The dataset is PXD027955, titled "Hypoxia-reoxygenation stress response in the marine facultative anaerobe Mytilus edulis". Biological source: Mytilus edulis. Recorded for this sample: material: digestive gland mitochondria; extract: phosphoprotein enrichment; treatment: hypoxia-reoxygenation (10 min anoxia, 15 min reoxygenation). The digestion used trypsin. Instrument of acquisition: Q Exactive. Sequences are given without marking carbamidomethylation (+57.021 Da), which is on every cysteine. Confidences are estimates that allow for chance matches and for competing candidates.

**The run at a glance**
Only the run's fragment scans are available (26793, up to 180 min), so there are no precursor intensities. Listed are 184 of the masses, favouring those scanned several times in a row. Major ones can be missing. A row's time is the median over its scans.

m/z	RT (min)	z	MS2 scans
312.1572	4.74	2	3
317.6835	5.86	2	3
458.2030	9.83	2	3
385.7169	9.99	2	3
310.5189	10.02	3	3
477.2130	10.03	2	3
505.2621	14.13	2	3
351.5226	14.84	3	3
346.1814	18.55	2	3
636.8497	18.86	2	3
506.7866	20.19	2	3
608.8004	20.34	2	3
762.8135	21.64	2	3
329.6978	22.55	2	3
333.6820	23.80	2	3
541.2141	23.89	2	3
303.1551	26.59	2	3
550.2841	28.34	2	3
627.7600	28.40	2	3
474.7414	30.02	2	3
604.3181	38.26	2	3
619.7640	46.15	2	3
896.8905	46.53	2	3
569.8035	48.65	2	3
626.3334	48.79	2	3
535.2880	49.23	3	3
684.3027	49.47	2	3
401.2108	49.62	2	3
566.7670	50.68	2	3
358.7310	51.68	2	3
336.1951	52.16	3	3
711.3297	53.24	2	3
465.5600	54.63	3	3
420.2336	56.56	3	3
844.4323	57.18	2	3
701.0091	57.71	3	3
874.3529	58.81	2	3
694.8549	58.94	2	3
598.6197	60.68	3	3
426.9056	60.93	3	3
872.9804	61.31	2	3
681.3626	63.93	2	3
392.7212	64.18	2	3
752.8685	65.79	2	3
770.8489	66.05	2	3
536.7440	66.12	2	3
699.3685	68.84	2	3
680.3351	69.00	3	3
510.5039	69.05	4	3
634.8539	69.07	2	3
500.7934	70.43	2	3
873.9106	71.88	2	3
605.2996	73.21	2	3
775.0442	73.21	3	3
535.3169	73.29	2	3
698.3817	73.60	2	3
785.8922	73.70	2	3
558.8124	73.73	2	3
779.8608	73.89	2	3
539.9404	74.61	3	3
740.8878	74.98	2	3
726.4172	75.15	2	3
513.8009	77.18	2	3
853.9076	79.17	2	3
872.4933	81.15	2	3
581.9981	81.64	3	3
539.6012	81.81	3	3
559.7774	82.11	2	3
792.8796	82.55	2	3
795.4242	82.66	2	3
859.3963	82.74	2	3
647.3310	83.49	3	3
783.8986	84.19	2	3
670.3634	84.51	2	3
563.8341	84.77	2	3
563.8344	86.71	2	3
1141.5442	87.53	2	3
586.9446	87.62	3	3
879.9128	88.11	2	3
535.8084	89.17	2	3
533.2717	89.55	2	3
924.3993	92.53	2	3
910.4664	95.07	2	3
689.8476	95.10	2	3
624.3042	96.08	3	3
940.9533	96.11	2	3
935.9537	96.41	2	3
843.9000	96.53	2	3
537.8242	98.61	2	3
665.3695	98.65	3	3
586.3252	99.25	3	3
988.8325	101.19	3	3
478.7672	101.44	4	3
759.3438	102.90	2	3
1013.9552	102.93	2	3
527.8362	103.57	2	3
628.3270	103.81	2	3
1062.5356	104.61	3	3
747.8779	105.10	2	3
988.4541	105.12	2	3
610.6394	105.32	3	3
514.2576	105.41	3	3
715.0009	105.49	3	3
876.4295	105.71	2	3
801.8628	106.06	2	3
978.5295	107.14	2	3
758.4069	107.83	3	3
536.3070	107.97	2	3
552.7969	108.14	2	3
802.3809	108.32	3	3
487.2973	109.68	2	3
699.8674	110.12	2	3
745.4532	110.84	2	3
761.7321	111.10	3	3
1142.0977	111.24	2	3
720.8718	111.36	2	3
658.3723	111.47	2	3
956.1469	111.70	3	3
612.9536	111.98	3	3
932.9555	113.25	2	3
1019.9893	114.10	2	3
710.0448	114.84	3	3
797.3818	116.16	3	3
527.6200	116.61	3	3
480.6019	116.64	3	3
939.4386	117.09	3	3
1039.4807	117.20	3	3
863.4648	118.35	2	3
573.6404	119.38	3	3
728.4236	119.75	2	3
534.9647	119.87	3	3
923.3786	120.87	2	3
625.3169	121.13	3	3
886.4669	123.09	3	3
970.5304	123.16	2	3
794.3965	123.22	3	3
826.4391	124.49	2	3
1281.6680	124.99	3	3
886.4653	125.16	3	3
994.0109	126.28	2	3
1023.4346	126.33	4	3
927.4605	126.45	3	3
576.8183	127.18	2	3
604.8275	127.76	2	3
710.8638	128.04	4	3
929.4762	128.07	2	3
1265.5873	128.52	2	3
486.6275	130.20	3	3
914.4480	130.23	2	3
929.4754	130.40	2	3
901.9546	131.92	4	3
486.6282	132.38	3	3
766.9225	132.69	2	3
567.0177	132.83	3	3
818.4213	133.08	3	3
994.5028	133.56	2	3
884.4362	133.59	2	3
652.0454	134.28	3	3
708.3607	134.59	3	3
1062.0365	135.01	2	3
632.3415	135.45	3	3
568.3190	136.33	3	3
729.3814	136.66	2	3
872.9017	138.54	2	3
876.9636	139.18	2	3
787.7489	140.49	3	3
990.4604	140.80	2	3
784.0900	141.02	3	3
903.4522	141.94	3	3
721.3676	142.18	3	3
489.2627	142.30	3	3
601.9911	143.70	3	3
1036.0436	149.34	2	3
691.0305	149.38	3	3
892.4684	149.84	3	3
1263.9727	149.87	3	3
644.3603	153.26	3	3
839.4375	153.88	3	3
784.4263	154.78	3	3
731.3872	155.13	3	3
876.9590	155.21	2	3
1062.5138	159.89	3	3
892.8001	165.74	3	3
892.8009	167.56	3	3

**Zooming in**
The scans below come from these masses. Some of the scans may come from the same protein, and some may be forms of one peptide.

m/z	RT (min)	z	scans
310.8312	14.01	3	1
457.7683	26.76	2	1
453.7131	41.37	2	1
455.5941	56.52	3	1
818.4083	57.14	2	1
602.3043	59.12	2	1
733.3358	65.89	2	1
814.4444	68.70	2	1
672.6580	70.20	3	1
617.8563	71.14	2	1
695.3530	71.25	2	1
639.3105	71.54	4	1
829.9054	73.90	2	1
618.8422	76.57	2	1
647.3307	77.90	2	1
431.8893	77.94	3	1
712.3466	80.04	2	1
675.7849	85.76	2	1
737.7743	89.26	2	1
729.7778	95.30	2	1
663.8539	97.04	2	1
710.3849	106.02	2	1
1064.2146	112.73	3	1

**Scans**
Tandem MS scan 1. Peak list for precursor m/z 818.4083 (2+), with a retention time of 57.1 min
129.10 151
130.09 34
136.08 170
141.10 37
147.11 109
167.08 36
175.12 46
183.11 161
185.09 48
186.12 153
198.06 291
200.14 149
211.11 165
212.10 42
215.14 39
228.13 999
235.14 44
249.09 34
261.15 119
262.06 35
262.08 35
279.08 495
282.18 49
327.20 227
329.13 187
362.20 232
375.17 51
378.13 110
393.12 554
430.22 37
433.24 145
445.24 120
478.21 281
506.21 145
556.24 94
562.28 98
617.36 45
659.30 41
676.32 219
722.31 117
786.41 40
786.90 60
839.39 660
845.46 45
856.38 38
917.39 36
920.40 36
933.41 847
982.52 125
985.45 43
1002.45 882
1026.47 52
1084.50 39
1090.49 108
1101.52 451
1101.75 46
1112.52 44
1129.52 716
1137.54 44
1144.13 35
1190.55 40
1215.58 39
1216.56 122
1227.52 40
What each peak is:
147.11 → y1
617.36 → y6
845.46 → y8
982.52 → y9
249.09 → b2
378.13 → b3
920.40 → b7
1090.49 → b9
659.30 → b11(2+)
129.10 → y1-H2O
130.09 → y1-NH3
200.14 → y2-H2O
430.22 → y4-NH3
185.09 → b2-CH4SO
856.38 → b7-CH4SO
136.08 → Y immonium
Candidates:
- TM(ox)EYLHEVAVQTAK [fairly high, 90%]
Source protein: enoyl-CoA hydratase (MEDL_21747, A0A8S3RDS9)
Likely also present: M(ox)MNIPVPNSQEACK (2+, m/z 817.87): b2 279.08, b3 393.12, b4 506.21, y6 722.31, y8 933.41, y10 1129.52

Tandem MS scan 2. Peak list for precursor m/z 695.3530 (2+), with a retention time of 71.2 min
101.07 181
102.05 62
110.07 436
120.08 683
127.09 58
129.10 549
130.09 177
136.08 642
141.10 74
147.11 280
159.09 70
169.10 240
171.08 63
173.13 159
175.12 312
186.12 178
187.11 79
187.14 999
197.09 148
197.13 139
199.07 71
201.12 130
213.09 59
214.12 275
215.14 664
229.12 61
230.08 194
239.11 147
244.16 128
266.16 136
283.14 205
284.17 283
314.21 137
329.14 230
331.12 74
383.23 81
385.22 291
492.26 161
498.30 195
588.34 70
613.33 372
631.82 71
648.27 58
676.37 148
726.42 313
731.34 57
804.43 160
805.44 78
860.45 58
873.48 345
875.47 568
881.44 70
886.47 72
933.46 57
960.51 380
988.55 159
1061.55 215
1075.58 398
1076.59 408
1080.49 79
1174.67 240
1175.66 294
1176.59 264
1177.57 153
What each peak is:
147.11 → y1
284.17 → y2
385.22 → y3
498.30 → y4
613.33 → y5
726.42 → y6
873.48 → y7
960.51 → y8
1176.59 → y10
214.12 → b2
329.14 → b3
129.10 → y1-H2O
130.09 → y1-NH3
266.16 → y2-H2O
197.09 → b2-NH3
186.12 → a2
331.12 → internal NDT
110.07 → H immonium
120.08 → F immonium
Candidates:
- VNDTSFIDITHK [high, 99%]
Source protein: USH1C (MEDL_65980, A0A8S3VCX3)

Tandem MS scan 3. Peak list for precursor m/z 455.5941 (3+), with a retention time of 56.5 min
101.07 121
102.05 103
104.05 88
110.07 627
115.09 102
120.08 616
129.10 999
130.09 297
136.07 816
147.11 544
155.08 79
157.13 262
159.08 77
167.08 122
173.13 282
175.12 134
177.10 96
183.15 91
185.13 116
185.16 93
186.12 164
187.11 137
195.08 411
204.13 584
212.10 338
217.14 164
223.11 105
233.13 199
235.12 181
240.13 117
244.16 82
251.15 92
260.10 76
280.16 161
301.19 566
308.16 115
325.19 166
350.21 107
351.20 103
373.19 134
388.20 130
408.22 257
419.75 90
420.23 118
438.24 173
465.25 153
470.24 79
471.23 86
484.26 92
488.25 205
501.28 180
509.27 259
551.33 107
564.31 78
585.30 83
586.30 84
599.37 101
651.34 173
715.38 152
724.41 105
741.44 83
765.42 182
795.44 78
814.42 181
What each peak is:
147.11 → y1
204.13 → y2
301.19 → y3
438.24 → y4
551.33 → y5
765.42 → y7
388.20 → b3
501.28 → b4
251.15 → b4(2+)
715.38 → b6
129.10 → y1-H2O
130.09 → y1-NH3
186.12 → y2-H2O
187.11 → y2-NH3
420.23 → y4-H2O
240.13 → b2-NH3
120.08 → b2-H2O(2+)
350.21 → internal VLH
373.19 → internal QMI
465.25 → internal DVLH
101.07 → Q immonium
104.05 → M immonium
110.07 → H immonium
Candidates:
- KQMIVDVLHPGK [high, 99%]
Source protein: 40S ribosomal protein S24 (MEDL_55825, A0A8S3UIK7)

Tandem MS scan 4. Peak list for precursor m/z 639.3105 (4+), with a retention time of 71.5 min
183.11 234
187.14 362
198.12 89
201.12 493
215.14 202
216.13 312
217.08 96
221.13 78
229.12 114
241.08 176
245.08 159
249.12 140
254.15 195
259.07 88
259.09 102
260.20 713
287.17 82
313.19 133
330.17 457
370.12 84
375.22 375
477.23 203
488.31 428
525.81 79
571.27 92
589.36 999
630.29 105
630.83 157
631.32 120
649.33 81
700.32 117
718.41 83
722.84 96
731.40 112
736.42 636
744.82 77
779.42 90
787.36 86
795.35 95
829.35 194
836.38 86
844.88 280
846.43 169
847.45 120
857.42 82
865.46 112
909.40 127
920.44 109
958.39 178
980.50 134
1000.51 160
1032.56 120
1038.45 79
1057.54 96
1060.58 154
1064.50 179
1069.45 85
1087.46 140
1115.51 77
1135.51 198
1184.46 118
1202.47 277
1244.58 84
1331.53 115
What each peak is:
260.20 → y2
375.22 → y3
488.31 → y4
589.36 → y5
736.42 → y6
865.46 → y7
980.50 → y8
571.27 → y19(4+)
201.12 → b2
1057.54 → b10
722.84 → b13(2+)
787.36 → b14(2+)
844.88 → b15(2+)
909.40 → b16(2+)
718.41 → y6-H2O
847.45 → y7-H2O
183.11 → b2-H2O
254.15 → b3-H2O
187.14 → internal TI-CO
198.12 → internal SK-H2O
215.14 → internal TI
216.13 → internal SK
217.08 → internal ED-CO
221.13 → internal FT-CO
229.12 → internal ID
241.08 → internal EE-H2O
245.08 → internal ED
249.12 → internal FT
259.09 → internal EE
287.17 → internal ASK
313.19 → internal SKP
330.17 → internal TID
477.23 → internal FTID
700.32 → internal PSKEEE
Candidates:
- VTASKPSKEEEEEEDEFTIDIK as its M+1 isotope [fairly high, 90%]
Source protein: Sorting nexin-2 (MEDL_19186, A0A8S3R6G4)

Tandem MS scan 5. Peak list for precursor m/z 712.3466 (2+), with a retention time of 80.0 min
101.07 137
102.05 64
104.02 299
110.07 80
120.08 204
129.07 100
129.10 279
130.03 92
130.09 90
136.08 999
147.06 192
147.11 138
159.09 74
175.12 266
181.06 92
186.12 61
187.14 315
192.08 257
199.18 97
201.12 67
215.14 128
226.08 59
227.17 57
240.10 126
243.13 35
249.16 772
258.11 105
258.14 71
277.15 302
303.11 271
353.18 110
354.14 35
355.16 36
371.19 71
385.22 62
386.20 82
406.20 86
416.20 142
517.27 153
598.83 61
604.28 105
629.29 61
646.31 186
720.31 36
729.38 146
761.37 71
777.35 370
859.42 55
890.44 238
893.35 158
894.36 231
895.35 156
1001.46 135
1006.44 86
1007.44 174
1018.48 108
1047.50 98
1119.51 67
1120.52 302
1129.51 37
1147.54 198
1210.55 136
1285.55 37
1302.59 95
What each peak is:
147.11 → y1
517.27 → y4
646.31 → y5
777.35 → y6
890.44 → y7
1018.48 → y8
1147.54 → y9
277.15 → b2
406.20 → b3
129.10 → y1-H2O
130.09 → y1-NH3
258.14 → y2-NH3
385.22 → y3-H2O
386.20 → y3-NH3
629.29 → y5-NH3
1001.46 → y8-NH3
1129.51 → y9-H2O
249.16 → a2
215.14 → internal LE-CO
240.10 → internal EQ-H2O
243.13 → internal LE
258.11 → internal EQ
353.18 → internal LEQ-H2O
371.19 → internal LEQ
101.07 → Q immonium
102.05 → E immonium
136.08 → Y immonium
Candidates:
- YLEQLMENQQK [high, 99%]
Source protein: Sorting nexin-2 (MEDL_19186, A0A8S3R6G4)

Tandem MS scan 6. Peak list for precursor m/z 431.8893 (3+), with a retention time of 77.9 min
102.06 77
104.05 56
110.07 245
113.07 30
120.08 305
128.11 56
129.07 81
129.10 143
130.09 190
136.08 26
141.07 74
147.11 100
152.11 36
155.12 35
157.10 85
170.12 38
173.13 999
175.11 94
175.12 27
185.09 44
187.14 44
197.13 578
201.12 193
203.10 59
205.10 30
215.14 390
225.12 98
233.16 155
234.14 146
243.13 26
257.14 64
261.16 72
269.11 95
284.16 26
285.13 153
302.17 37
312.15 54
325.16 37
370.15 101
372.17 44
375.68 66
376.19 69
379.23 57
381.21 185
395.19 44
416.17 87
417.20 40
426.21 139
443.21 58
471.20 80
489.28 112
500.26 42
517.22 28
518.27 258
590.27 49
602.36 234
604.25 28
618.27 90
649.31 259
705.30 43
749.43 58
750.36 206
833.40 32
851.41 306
What each peak is:
147.11 → y1
234.14 → y2
381.21 → y3
518.27 → y4
649.31 → y5
325.16 → y5(2+)
750.36 → y6
375.68 → y6(2+)
851.41 → y7
426.21 → y7(2+)
243.13 → b2
129.10 → y1-H2O
130.09 → y1-NH3
500.26 → y4-H2O
833.40 → y7-H2O
417.20 → y7-H2O(2+)
225.12 → b2-H2O
312.15 → b3-H2O
102.06 → a1
215.14 → a2
302.17 → a3
173.13 → internal LS-CO
175.11 → internal TT-CO
185.09 → internal TT-H2O
201.12 → internal LS
203.10 → internal TT
257.14 → internal HF-CO
269.11 → internal MH
285.13 → internal HF
370.15 → internal TMH
372.17 → internal HFS
416.17 → internal MHF
471.20 → internal TTMH
517.22 → internal TMHF
104.05 → M immonium
110.07 → H immonium
120.08 → F immonium
Candidates:
- ELSLTTMHFSK [high, 99%]
Source protein: Sorting nexin-2 (MEDL_19186, A0A8S3R6G4)

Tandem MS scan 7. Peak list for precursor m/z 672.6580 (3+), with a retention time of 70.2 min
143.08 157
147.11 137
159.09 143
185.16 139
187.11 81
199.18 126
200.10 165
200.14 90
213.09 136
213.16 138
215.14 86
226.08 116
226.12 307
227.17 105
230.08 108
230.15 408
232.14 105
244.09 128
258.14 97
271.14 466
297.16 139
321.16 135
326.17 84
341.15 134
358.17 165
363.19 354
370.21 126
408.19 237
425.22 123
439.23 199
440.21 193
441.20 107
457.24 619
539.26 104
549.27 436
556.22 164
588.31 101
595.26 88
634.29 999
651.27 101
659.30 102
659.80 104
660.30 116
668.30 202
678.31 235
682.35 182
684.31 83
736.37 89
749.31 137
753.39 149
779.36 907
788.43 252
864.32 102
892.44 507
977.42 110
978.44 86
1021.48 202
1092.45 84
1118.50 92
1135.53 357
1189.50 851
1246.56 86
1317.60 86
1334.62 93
What each peak is:
147.11 → y1
363.19 → y3
549.27 → y4
678.31 → y5
779.36 → y6
892.44 → y7
1021.48 → y8
1135.53 → y9
1334.62 → y11
230.08 → b2
358.17 → b3
457.24 → b4
682.35 → b6
753.39 → b7
258.14 → y2-H2O
660.30 → y5-H2O
1118.50 → y9-NH3
1246.56 → y10-NH3
1317.60 → y11-NH3
659.30 → y11-NH3(2+)
341.15 → b3-NH3
439.23 → b4-H2O
440.21 → b4-NH3
736.37 → b7-NH3
200.10 → internal QA
215.14 → internal IT
226.08 → internal NE-H2O
226.12 → internal PQ
244.09 → internal NE
297.16 → internal PQA
425.22 → internal PQAQ
539.26 → internal PQAQN
668.30 → internal PQAQNE
159.09 → W immonium
659.80 → y11-NH3(2+) 13C
Candidates:
- NDKVPQAQNEITEWSEK [high, 99%]
Source protein: Sorting nexin-2 (MEDL_19186, A0A8S3R6G4)

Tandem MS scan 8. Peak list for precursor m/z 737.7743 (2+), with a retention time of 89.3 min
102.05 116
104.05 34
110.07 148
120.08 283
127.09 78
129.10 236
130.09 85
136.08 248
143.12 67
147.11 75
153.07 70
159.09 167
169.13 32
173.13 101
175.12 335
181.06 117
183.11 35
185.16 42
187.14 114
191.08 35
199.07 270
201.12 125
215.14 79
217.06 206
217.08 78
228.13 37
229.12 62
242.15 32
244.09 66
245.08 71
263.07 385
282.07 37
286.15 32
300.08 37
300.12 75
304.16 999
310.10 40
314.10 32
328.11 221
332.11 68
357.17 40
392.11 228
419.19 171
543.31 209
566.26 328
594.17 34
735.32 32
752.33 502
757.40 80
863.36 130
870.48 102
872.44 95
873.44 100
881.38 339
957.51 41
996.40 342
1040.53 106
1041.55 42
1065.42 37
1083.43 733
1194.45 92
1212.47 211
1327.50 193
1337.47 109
What each peak is:
175.12 → y1
304.16 → y2
419.19 → y3
566.26 → y4
752.33 → y5
881.38 → y6
996.40 → y7
1083.43 → y8
1212.47 → y9
1327.50 → y10
263.07 → b2
392.11 → b3
594.17 → b5
286.15 → y2-H2O
863.36 → y6-H2O
1065.42 → y8-H2O
1194.45 → y9-H2O
199.07 → b2-CH4SO
328.11 → b3-CH4SO
217.08 → internal ES
245.08 → internal DE
314.10 → internal DES-H2O
332.11 → internal DES
102.05 → E immonium
104.05 → M immonium
120.08 → F immonium
159.09 → W immonium
Candidates:
- M(ox)DESDEWFDER [high, 99%]
Source protein: Sorting nexin-2 (MEDL_19186, A0A8S3R6G4)

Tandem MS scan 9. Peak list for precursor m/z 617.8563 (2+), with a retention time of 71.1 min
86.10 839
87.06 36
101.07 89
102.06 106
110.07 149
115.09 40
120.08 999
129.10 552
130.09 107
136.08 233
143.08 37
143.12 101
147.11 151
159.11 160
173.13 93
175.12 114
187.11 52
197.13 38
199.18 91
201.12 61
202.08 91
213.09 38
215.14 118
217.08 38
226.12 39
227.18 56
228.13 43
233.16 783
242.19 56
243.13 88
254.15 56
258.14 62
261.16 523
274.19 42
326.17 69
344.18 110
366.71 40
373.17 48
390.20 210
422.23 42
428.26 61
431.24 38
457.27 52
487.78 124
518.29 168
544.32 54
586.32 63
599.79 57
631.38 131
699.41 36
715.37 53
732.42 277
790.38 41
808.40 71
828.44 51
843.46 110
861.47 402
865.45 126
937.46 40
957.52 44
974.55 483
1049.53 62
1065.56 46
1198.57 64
What each peak is:
147.11 → y1
390.20 → y3
518.29 → y4
631.38 → y5
732.42 → y6
366.71 → y6(2+)
861.47 → y7
431.24 → y7(2+)
974.55 → y8
487.78 → y8(2+)
544.32 → y9(2+)
261.16 → b2
129.10 → y1-H2O
130.09 → y1-NH3
258.14 → y2-H2O
373.17 → y3-NH3
843.46 → y7-H2O
422.23 → y7-H2O(2+)
957.52 → y8-NH3
586.32 → b5-H2O
699.41 → b6-H2O
233.16 → a2
197.13 → internal TL-H2O
199.18 → internal LI-CO
215.14 → internal TL
227.18 → internal LI
242.19 → internal LK
243.13 → internal IE
326.17 → internal IET-H2O
344.18 → internal IET
86.10 → L/I immonium
87.06 → N immonium
102.06 → E immonium
120.08 → F immonium
Candidates:
- FLIETLKNEK [high, 99%]
Source protein: Uncharacterized protein (MEDL_56639, A0A8S3UQH6)

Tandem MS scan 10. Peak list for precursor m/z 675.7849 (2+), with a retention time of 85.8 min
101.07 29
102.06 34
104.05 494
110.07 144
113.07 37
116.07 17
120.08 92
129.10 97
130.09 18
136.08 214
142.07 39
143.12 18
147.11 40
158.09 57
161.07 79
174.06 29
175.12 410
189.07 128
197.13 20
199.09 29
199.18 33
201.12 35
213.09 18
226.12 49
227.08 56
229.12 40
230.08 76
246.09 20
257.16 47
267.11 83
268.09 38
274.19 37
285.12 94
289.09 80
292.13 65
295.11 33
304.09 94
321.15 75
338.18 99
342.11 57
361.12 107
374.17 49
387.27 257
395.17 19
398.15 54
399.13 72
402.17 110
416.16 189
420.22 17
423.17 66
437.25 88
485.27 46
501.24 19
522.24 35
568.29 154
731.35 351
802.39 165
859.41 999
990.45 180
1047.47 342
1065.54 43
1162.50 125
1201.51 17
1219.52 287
What each peak is:
175.12 → y1
338.18 → y2
437.25 → y3
568.29 → y4
731.35 → y5
802.39 → y6
859.41 → y7
990.45 → y8
1047.47 → y9
1162.50 → y10
1219.52 → y11
189.07 → b2
304.09 → b3
361.12 → b4
158.09 → y1-NH3
321.15 → y2-NH3
420.22 → y3-NH3
1201.51 → y11-H2O
161.07 → a2
230.08 → internal GDG
246.09 → internal GMG
292.13 → internal GAY
295.11 → internal YM
423.17 → internal MGAY
104.05 → M immonium
136.08 → Y immonium
Candidates:
- MGDGMGAYMVYR [high, 99%]
Source protein: Sorting nexin-2 (MEDL_19186, A0A8S3R6G4)

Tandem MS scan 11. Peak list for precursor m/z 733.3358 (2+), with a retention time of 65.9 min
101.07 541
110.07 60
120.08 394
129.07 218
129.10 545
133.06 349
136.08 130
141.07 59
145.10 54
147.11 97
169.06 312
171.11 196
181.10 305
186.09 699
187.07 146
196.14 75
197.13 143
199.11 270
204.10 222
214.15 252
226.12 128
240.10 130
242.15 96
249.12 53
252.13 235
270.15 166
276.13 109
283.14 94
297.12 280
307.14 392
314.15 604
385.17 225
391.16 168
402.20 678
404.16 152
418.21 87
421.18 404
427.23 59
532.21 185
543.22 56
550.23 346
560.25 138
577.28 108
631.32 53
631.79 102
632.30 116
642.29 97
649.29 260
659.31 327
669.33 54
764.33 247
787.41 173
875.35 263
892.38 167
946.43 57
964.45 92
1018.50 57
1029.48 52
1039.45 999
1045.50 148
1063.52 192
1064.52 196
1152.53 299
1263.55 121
What each peak is:
147.11 → y1
307.14 → y2
421.18 → y3
550.23 → y4
649.29 → y5
764.33 → y6
892.38 → y7
1039.45 → y8
1152.53 → y9
186.09 → b2
314.15 → b3
427.23 → b4
1045.50 → b9
129.10 → y1-H2O
404.16 → y3-NH3
875.35 → y7-NH3
1263.55 → y10-NH3
631.79 → y10-H2O(2+)
169.06 → b2-NH3
297.12 → b3-NH3
214.15 → internal QI-CO
242.15 → internal QI
276.13 → internal FQ
391.16 → internal FQD
101.07 → Q immonium
120.08 → F immonium
Candidates:
- GQQIFQDVENCK [fairly high, 90%]
Source protein: enoyl-CoA hydratase (MEDL_21747, A0A8S3RDS9)

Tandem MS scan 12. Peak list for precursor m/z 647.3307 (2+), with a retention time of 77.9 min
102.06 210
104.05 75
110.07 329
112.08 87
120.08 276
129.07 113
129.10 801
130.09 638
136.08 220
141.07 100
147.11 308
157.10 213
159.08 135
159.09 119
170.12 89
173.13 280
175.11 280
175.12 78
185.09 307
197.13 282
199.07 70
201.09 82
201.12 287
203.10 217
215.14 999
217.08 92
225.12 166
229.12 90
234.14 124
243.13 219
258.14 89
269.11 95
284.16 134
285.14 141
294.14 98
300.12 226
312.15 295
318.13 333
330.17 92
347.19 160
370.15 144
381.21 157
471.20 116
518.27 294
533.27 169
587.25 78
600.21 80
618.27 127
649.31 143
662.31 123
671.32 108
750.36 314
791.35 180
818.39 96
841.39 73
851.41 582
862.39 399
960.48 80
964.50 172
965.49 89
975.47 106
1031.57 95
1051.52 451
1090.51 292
The same neutral mass as scan 6, in a different charge state and at about the same time. Shared peaks include that scan's b2, y1, y2, y3, y4, y5, y6 and y7.
What each peak is:
147.11 → y1
234.14 → y2
381.21 → y3
518.27 → y4
649.31 → y5
750.36 → y6
851.41 → y7
1051.52 → y9
243.13 → b2
330.17 → b3
129.10 → y1-H2O
130.09 → y1-NH3
225.12 → b2-H2O
312.15 → b3-H2O
102.06 → a1
215.14 → a2
173.13 → internal LS-CO
201.12 → internal LS
269.11 → internal MH
285.14 → internal HF
370.15 → internal TMH
471.20 → internal TTMH
104.05 → M immonium
110.07 → H immonium
120.08 → F immonium
Candidates:
- ELSLTTMHFSK [high, 99%]
Source protein: Sorting nexin-2 (MEDL_19186, A0A8S3R6G4)
Likely also present: TTDLAEEWAEK (2+, m/z 646.81): b2 203.10, b3 318.13, y3 347.19, y4 533.27, y5 662.31, y6 791.35, y7 862.39, y8 975.47, y9 1090.51

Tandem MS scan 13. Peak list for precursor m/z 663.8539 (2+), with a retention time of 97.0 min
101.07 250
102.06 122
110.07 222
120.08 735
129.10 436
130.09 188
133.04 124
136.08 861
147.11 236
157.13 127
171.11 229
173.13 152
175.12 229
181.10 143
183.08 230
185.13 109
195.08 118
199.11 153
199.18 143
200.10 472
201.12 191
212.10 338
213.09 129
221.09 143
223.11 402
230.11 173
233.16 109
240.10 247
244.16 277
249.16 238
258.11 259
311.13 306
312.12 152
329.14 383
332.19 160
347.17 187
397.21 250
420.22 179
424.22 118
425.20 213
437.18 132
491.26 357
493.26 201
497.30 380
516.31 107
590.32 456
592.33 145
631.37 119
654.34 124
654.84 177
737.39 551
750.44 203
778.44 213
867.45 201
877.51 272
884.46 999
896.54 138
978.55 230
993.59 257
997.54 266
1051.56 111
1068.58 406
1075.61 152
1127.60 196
What each peak is:
175.12 → y1
420.22 → y4
491.26 → y5
590.32 → y6
737.39 → y7
884.46 → y8
997.54 → y9
1068.58 → y10
258.11 → b2
329.14 → b3
1051.56 → y10-NH3
240.10 → b2-H2O
311.13 → b3-H2O
312.12 → b3-NH3
424.22 → b4-H2O
425.20 → b4-NH3
101.07 → a1
230.11 → a2
654.34 → precursor-H2O(2+)
157.13 → internal AI-CO
171.11 → internal VA
185.13 → internal AI
332.19 → internal AIF
102.06 → E immonium
120.08 → F immonium
654.84 → precursor-H2O(2+) 13C
Candidates:
- QEAIFFVAGTSR as its M+1 isotope [fairly high, 90%]
Source protein: HSP90B (MEDL_30224, A0A8S3SEB5)
Likely also present: AQFLQFVTGTSK (2+, m/z 663.86): y1 147.11, b2 200.10, b3 347.17, y5 493.26, y6 592.33, y8 867.45

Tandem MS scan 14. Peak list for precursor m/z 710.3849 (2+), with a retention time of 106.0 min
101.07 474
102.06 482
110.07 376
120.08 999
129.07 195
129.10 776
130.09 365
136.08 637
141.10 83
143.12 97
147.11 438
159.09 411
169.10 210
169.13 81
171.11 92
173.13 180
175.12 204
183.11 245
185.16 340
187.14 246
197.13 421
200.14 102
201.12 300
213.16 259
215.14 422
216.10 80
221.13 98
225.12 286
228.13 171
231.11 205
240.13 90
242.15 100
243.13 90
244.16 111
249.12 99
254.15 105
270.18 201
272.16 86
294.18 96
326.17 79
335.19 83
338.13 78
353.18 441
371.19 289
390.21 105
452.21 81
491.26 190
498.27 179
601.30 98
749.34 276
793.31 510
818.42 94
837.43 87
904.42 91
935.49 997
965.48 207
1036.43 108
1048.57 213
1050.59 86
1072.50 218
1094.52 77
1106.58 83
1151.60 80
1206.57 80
What each peak is:
147.11 → y1
335.19 → y3
935.49 → y9
1048.57 → y10
243.13 → b2
371.19 → b3
129.10 → y1-H2O
130.09 → y1-NH3
225.12 → b2-H2O
353.18 → b3-H2O
102.06 → a1
215.14 → a2
601.30 → internal PSMTAL
101.07 → Q immonium
Candidates:
- ELQLPSMTALTSK as its M+1 isotope [medium, 75%]
Source protein: HECT-type E3 ubiquitin transferase (MEDL_43243, A0A8S3TA28), if the peptide is right

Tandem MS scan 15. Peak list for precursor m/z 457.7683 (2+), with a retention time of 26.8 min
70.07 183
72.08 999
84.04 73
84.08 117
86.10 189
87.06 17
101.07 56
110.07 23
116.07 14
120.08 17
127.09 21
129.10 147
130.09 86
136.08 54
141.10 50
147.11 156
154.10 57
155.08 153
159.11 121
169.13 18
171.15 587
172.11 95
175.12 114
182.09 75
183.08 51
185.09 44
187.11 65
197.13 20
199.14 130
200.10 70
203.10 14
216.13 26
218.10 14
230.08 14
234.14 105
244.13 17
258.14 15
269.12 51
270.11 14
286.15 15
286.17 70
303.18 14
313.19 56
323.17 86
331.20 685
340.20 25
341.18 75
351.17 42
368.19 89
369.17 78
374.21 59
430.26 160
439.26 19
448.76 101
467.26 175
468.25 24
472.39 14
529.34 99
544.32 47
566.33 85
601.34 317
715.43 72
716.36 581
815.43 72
What each peak is:
147.11 → y1
234.14 → y2
331.20 → y3
430.26 → y4
529.34 → y5
715.43 → y7
200.10 → b2
129.10 → y1-H2O
130.09 → y1-NH3
216.13 → y2-H2O
313.19 → y3-H2O
182.09 → b2-H2O
183.08 → b2-NH3
269.12 → b3-H2O
270.11 → b3-NH3
368.19 → b4-H2O
369.17 → b4-NH3
467.26 → b5-H2O
566.33 → b6-H2O
101.07 → a1
172.11 → a2
448.76 → precursor-H2O(2+)
159.11 → internal SV-CO
169.13 → internal VP-CO
171.15 → internal VV-CO
185.09 → internal PS
187.11 → internal SV
197.13 → internal VP
199.14 → internal VV
258.14 → internal ASV
286.17 → internal SVV
70.07 → P immonium
72.08 → V immonium
84.04 → Q-NH3 immonium
84.08 → K-NH3 immonium
Candidates:
- QASVVVPSK [high, 99%]
Source protein: Uncharacterized protein (MEDL_56639, A0A8S3UQH6)

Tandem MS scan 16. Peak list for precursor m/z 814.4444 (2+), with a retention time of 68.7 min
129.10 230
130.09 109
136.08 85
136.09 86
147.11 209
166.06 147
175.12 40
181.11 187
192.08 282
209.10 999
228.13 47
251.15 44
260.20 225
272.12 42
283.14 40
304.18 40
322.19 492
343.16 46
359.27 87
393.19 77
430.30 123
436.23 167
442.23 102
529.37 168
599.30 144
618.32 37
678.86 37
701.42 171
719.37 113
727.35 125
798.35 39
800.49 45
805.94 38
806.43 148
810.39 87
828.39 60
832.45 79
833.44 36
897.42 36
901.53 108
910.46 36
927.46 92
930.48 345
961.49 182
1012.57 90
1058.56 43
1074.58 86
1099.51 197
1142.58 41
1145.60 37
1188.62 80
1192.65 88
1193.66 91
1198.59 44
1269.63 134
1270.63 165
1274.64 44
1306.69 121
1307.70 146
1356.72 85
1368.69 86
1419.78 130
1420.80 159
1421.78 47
What each peak is:
147.11 → y1
260.20 → y2
359.27 → y3
430.30 → y4
529.37 → y5
701.42 → y7
800.49 → y8
901.53 → y9
1192.65 → y11
1306.69 → y12
1419.78 → y13
209.10 → b2
322.19 → b3
436.23 → b4
599.30 → b5
727.35 → b6
828.39 → b7
927.46 → b8
1099.51 → b10
1198.59 → b11
1269.63 → b12
1368.69 → b13
129.10 → y1-H2O
130.09 → y1-NH3
1012.57 → y10-NH3
304.18 → b3-H2O
810.39 → b7-H2O
181.11 → a2
805.94 → precursor-NH3(2+)
228.13 → internal LN
251.15 → internal HL
272.12 → internal VGD
343.16 → internal GDVA
136.08 → Y immonium
1193.66 → y11 13C
1270.63 → b12 13C
1307.70 → y12 13C
Candidates:
- AHLNYQTVGDVAVIK [high, 99%]
Source protein: enoyl-CoA hydratase (MEDL_21747, A0A8S3RDS9)

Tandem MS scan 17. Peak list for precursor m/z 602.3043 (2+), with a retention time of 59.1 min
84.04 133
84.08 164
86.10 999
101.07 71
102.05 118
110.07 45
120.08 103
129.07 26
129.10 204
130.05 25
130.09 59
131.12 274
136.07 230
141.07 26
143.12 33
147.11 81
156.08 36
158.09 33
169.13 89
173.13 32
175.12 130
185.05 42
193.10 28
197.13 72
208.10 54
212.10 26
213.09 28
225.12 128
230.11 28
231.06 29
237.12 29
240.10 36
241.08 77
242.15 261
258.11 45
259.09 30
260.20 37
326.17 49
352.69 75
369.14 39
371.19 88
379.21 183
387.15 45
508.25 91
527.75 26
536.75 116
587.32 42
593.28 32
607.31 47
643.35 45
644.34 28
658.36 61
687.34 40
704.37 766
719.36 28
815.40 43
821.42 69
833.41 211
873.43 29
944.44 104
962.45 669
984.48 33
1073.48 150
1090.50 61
What each peak is:
175.12 → y1
379.21 → y3
508.25 → y4
607.31 → y5
704.37 → y6
352.69 → y6(2+)
833.41 → y7
962.45 → y8
1090.50 → y9
242.15 → b2
371.19 → b3
158.09 → y1-NH3
687.34 → y6-NH3
815.40 → y7-H2O
944.44 → y8-H2O
1073.48 → y9-NH3
536.75 → y9-H2O(2+)
225.12 → b2-NH3
169.13 → internal PV-CO
197.13 → internal PV
230.11 → internal QE-CO
240.10 → internal QE-H2O
241.08 → internal EE-H2O
258.11 → internal QE
259.09 → internal EE
326.17 → internal EPV
369.14 → internal QEE-H2O
387.15 → internal QEE
84.04 → E-H2O immonium
86.10 → L/I immonium
101.07 → Q immonium
102.05 → E immonium
120.08 → F immonium
Candidates:
- IQEEPVEGFR [high, 99%]
Source protein: UBE2R (MEDL_13984, A0A8S3QU54)

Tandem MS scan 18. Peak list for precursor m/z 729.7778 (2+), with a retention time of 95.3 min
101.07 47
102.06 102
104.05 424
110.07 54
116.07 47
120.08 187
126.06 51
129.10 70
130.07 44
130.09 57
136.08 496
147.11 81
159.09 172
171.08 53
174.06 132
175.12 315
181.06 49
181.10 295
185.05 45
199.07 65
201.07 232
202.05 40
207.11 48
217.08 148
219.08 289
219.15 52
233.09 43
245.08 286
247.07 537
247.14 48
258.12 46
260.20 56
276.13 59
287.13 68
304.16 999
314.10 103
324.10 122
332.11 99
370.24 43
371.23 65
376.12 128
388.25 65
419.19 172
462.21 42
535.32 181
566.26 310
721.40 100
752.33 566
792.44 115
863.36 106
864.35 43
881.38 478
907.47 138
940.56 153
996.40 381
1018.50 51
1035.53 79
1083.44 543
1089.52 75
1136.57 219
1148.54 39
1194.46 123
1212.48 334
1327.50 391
Compared with scan 8, the neutral mass is about 15.99 Da lighter. The peaks in common include scan 8's y3, y4, y5, y6, y7, y8, y9 and y10. Moved by the same mass: scan 8's b2 to 247.07, b3 to 376.12.
What each peak is:
175.12 → y1
304.16 → y2
419.19 → y3
566.26 → y4
752.33 → y5
881.38 → y6
996.40 → y7
1083.44 → y8
1212.48 → y9
1327.50 → y10
247.07 → b2
376.12 → b3
287.13 → y2-NH3
863.36 → y6-H2O
864.35 → y6-NH3
1194.46 → y9-H2O
219.08 → a2
199.07 → internal ES-H2O
217.08 → internal ES
245.08 → internal DE
314.10 → internal DES-H2O
332.11 → internal DES
102.06 → E immonium
104.05 → M immonium
120.08 → F immonium
159.09 → W immonium
Candidates:
- MDESDEWFDER [high, 99%]
Source protein: Sorting nexin-2 (MEDL_19186, A0A8S3R6G4)

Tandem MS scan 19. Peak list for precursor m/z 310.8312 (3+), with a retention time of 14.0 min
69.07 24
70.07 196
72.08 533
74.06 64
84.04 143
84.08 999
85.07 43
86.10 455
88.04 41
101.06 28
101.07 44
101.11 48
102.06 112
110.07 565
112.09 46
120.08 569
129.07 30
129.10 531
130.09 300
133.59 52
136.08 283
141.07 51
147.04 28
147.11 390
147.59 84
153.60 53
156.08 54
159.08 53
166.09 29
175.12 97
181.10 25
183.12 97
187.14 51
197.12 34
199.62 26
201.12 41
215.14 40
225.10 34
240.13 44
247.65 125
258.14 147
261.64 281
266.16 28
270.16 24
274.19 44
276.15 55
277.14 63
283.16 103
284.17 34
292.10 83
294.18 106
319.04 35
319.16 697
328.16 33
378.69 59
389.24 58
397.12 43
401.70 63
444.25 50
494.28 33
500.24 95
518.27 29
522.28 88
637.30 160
What each peak is:
147.11 → y1
74.06 → y1(2+)
294.18 → y2
147.59 → b2(2+)
197.12 → b3(2+)
522.28 → b4
261.64 → b4(2+)
637.30 → b5
319.16 → b5(2+)
129.10 → y1-H2O
130.09 → y1-NH3
276.15 → b2-H2O
277.14 → b2-NH3
494.28 → a4
500.24 → internal RVED
72.08 → V immonium
84.04 → E-H2O immonium
84.08 → K-NH3 immonium
88.04 → D immonium
101.11 → K immonium
102.06 → E immonium
110.07 → H immonium
112.09 → R-NH3 immonium
120.08 → F immonium
Candidates:
- HRVEDFK [fairly high, 95%]
Source protein: Sorting nexin-2 (MEDL_19186, A0A8S3R6G4)

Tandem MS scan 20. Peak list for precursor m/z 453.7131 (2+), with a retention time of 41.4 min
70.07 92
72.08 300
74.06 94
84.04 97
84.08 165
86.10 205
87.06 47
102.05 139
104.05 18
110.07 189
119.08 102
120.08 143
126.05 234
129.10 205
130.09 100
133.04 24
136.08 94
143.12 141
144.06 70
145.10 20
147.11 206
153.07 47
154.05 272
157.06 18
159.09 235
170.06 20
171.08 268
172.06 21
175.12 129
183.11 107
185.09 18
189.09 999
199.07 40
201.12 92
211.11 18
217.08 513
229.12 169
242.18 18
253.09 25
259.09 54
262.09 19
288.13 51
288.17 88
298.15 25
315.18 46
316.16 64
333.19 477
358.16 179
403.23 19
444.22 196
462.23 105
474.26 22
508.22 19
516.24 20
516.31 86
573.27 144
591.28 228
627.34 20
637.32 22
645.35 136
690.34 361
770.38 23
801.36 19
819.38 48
What each peak is:
147.11 → y1
333.19 → y2
462.23 → y3
591.28 → y4
690.34 → y5
819.38 → y6
217.08 → b2
129.10 → y1-H2O
130.09 → y1-NH3
315.18 → y2-H2O
316.16 → y2-NH3
444.22 → y3-H2O
573.27 → y4-H2O
199.07 → b2-H2O
189.09 → a2
201.12 → internal EV-CO
211.11 → internal EV-H2O
229.12 → internal EV
259.09 → internal EE
358.16 → internal EVE
72.08 → V immonium
84.04 → E-H2O immonium
84.08 → K-NH3 immonium
102.05 → E immonium
159.09 → W immonium
Candidates:
- SEVEEWK [high, 99%]
Source protein: Uncharacterized protein (MEDL_56639, A0A8S3UQH6)

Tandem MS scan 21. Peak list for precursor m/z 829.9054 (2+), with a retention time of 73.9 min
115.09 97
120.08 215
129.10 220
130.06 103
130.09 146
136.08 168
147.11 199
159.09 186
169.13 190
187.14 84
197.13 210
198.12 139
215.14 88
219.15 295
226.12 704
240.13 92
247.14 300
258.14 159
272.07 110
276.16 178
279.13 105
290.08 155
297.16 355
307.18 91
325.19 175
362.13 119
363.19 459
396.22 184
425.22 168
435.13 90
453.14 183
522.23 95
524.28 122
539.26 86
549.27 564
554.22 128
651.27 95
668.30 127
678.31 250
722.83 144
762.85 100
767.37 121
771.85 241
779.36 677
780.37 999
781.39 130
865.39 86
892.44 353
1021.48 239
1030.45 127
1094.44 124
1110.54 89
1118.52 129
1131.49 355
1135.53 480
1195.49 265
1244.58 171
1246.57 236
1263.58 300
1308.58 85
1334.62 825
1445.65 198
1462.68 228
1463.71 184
Relative to scan 7, the neutral mass is about 357.16 Da lighter. Shared peaks include that scan's y3, y4, y5, y6, y7, y8, y9 and y11. Moved by the same mass: that scan's b7 to 396.22 (b4 here).
What each peak is:
147.11 → y1
276.16 → y2
363.19 → y3
549.27 → y4
678.31 → y5
779.36 → y6
892.44 → y7
1021.48 → y8
1135.53 → y9
1263.58 → y10
1334.62 → y11
1462.68 → y12
780.37 → y13(2+)
197.13 → b2
325.19 → b3
396.22 → b4
524.28 → b5
767.37 → b7
1110.54 → b10
129.10 → y1-H2O
130.09 → y1-NH3
258.14 → y2-H2O
1246.57 → y10-NH3
1445.65 → y12-NH3
771.85 → y13-NH3(2+)
307.18 → b3-H2O
169.13 → a2
187.14 → internal IT-CO
198.12 → internal PQ-CO
215.14 → internal IT
226.12 → internal PQ
297.16 → internal PQA
425.22 → internal PQAQ
539.26 → internal PQAQN
668.30 → internal PQAQNE
159.09 → W immonium
Candidates:
- VPQAQNEITEWSEK [high, 99%]
Source protein: Sorting nexin-2 (MEDL_19186, A0A8S3R6G4)

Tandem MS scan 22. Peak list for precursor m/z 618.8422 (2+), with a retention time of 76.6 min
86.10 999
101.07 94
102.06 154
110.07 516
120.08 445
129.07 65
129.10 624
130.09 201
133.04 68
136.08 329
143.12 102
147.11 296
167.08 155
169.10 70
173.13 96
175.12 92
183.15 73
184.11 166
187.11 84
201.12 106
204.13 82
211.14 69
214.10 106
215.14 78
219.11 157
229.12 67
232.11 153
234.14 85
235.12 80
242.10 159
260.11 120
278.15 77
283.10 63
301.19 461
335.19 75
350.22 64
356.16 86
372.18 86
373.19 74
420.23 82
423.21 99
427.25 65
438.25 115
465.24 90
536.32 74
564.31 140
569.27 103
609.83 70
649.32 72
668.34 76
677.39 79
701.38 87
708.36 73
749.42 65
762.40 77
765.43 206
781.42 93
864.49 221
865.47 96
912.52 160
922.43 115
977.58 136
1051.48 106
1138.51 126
Compared with scan 3, this peptide measures about 128.09 Da lighter. Shared peaks include that scan's y1, y2, y3, y4 and y7. Shifted by that mass: scan 3's b3 to 260.11 (b2 here), b4 to 373.19 (b3 here).
What each peak is:
147.11 → y1
204.13 → y2
301.19 → y3
438.25 → y4
765.43 → y7
864.49 → y8
977.58 → y9
260.11 → b2
373.19 → b3
129.10 → y1-H2O
130.09 → y1-NH3
187.11 → y2-NH3
420.23 → y4-H2O
242.10 → b2-H2O
356.16 → b3-NH3
569.27 → b5-H2O
668.34 → b6-H2O
781.42 → b7-H2O
101.07 → a1
232.11 → a2
235.12 → internal HP
350.22 → internal VLH
465.24 → internal DVLH
86.10 → L/I immonium
110.07 → H immonium
Candidates:
- QMIVDVLHPGK [high, 99%]
Source protein: 40S ribosomal protein S24 (MEDL_55825, A0A8S3UIK7)

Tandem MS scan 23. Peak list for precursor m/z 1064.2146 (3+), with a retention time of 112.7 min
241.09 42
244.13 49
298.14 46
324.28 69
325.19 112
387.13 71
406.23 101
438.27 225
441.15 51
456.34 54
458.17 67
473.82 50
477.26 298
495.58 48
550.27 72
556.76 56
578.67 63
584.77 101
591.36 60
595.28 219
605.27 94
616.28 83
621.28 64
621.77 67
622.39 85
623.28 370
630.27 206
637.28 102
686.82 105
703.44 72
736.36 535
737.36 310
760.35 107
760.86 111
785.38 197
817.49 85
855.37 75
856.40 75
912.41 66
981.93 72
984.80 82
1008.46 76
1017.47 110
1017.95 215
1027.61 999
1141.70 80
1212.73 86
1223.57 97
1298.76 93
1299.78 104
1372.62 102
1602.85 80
What each peak is:
406.23 → y4
477.26 → y5
703.44 → y7
817.49 → y8
1027.61 → y10
1298.76 → y13
623.28 → b5
736.36 → b6
550.27 → b9(2+)
630.27 → b10(2+)
1372.62 → b11
686.82 → b11(2+)
760.35 → b12(2+)
605.27 → b5-H2O
621.28 → b10-H2O(2+)
621.77 → b10-NH3(2+)
981.93 → b17-NH3(2+)
1017.47 → b18-NH3(2+)
595.28 → a5
244.13 → internal ATA
325.19 → internal PIN
438.27 → internal LPIN
622.39 → internal PINLIA
637.28 → internal PEHCI
1299.78 → y13 13C
Candidates:
- EVEQHIPEHCIFASNTSALPINLIATASK [fairly high, 90%]
Source protein: enoyl-CoA hydratase (MEDL_21747, A0A8S3RDS9)

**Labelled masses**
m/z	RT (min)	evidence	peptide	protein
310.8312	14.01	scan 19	HRVEDFK	Sorting nexin-2 (A0A8S3R6G4)
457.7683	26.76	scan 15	QASVVVPSK	Uncharacterized protein (A0A8S3UQH6)
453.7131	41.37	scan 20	SEVEEWK	Uncharacterized protein (A0A8S3UQH6)
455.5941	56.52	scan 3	KQMIVDVLHPGK	40S ribosomal protein S24 (A0A8S3UIK7)
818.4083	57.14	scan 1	TM(ox)EYLHEVAVQTAK	enoyl-CoA hydratase (A0A8S3RDS9)
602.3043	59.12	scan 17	IQEEPVEGFR	UBE2R (A0A8S3QU54)
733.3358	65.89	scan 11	GQQIFQDVENCK	enoyl-CoA hydratase (A0A8S3RDS9)
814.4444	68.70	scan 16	AHLNYQTVGDVAVIK	enoyl-CoA hydratase (A0A8S3RDS9)
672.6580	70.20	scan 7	NDKVPQAQNEITEWSEK	Sorting nexin-2 (A0A8S3R6G4)
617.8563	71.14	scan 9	FLIETLKNEK	Uncharacterized protein (A0A8S3UQH6)
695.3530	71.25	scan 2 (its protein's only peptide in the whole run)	VNDTSFIDITHK	USH1C (A0A8S3VCX3) (rests on one peptide)
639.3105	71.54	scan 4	VTASKPSKEEEEEEDEFTIDIK as its M+1 isotope	Sorting nexin-2 (A0A8S3R6G4)
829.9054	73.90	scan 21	VPQAQNEITEWSEK	Sorting nexin-2 (A0A8S3R6G4)
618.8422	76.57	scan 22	QMIVDVLHPGK	40S ribosomal protein S24 (A0A8S3UIK7)
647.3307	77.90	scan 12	ELSLTTMHFSK	Sorting nexin-2 (A0A8S3R6G4)
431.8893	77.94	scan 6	ELSLTTMHFSK	Sorting nexin-2 (A0A8S3R6G4)
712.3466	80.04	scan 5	YLEQLMENQQK	Sorting nexin-2 (A0A8S3R6G4)
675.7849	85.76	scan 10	MGDGMGAYMVYR	Sorting nexin-2 (A0A8S3R6G4)
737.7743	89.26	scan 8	M(ox)DESDEWFDER	Sorting nexin-2 (A0A8S3R6G4)
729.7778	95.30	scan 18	MDESDEWFDER	Sorting nexin-2 (A0A8S3R6G4)
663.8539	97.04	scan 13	QEAIFFVAGTSR as its M+1 isotope	HSP90B (A0A8S3SEB5)
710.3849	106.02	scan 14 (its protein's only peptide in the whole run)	ELQLPSMTALTSK as its M+1 isotope (uncertain)	HECT-type E3 ubiquitin transferase (A0A8S3TA28), if the peptide is right (rests on one peptide)
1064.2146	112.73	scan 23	EVEQHIPEHCIFASNTSALPINLIATASK	enoyl-CoA hydratase (A0A8S3RDS9)

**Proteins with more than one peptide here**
- Scans 1, 11, 16 and 23: 4 peptides of enoyl-CoA hydratase (MEDL_21747, A0A8S3RDS9). These scans cover residues 38-52, 122-133, 235-248 and 462-490 of its 722 residues.
- Scans 3 and 22: 2 peptides of 40S ribosomal protein S24 (MEDL_55825, A0A8S3UIK7). These scans cover residues 45-56 of its 156 residues.
- Scans 4, 5, 6, 7, 8, 10, 12, 18, 19 and 21: 8 peptides of Sorting nexin-2 (MEDL_19186, A0A8S3R6G4). These scans cover residues 96-117, 124-135, 272-282, 309-319, 413-429, 454-460 and 466-476 of its 492 residues.
- Scans 9, 15 and 20: 3 peptides of Uncharacterized protein (MEDL_56639, A0A8S3UQH6). These scans cover residues 18-27, 172-178 and 183-191 of its 794 residues.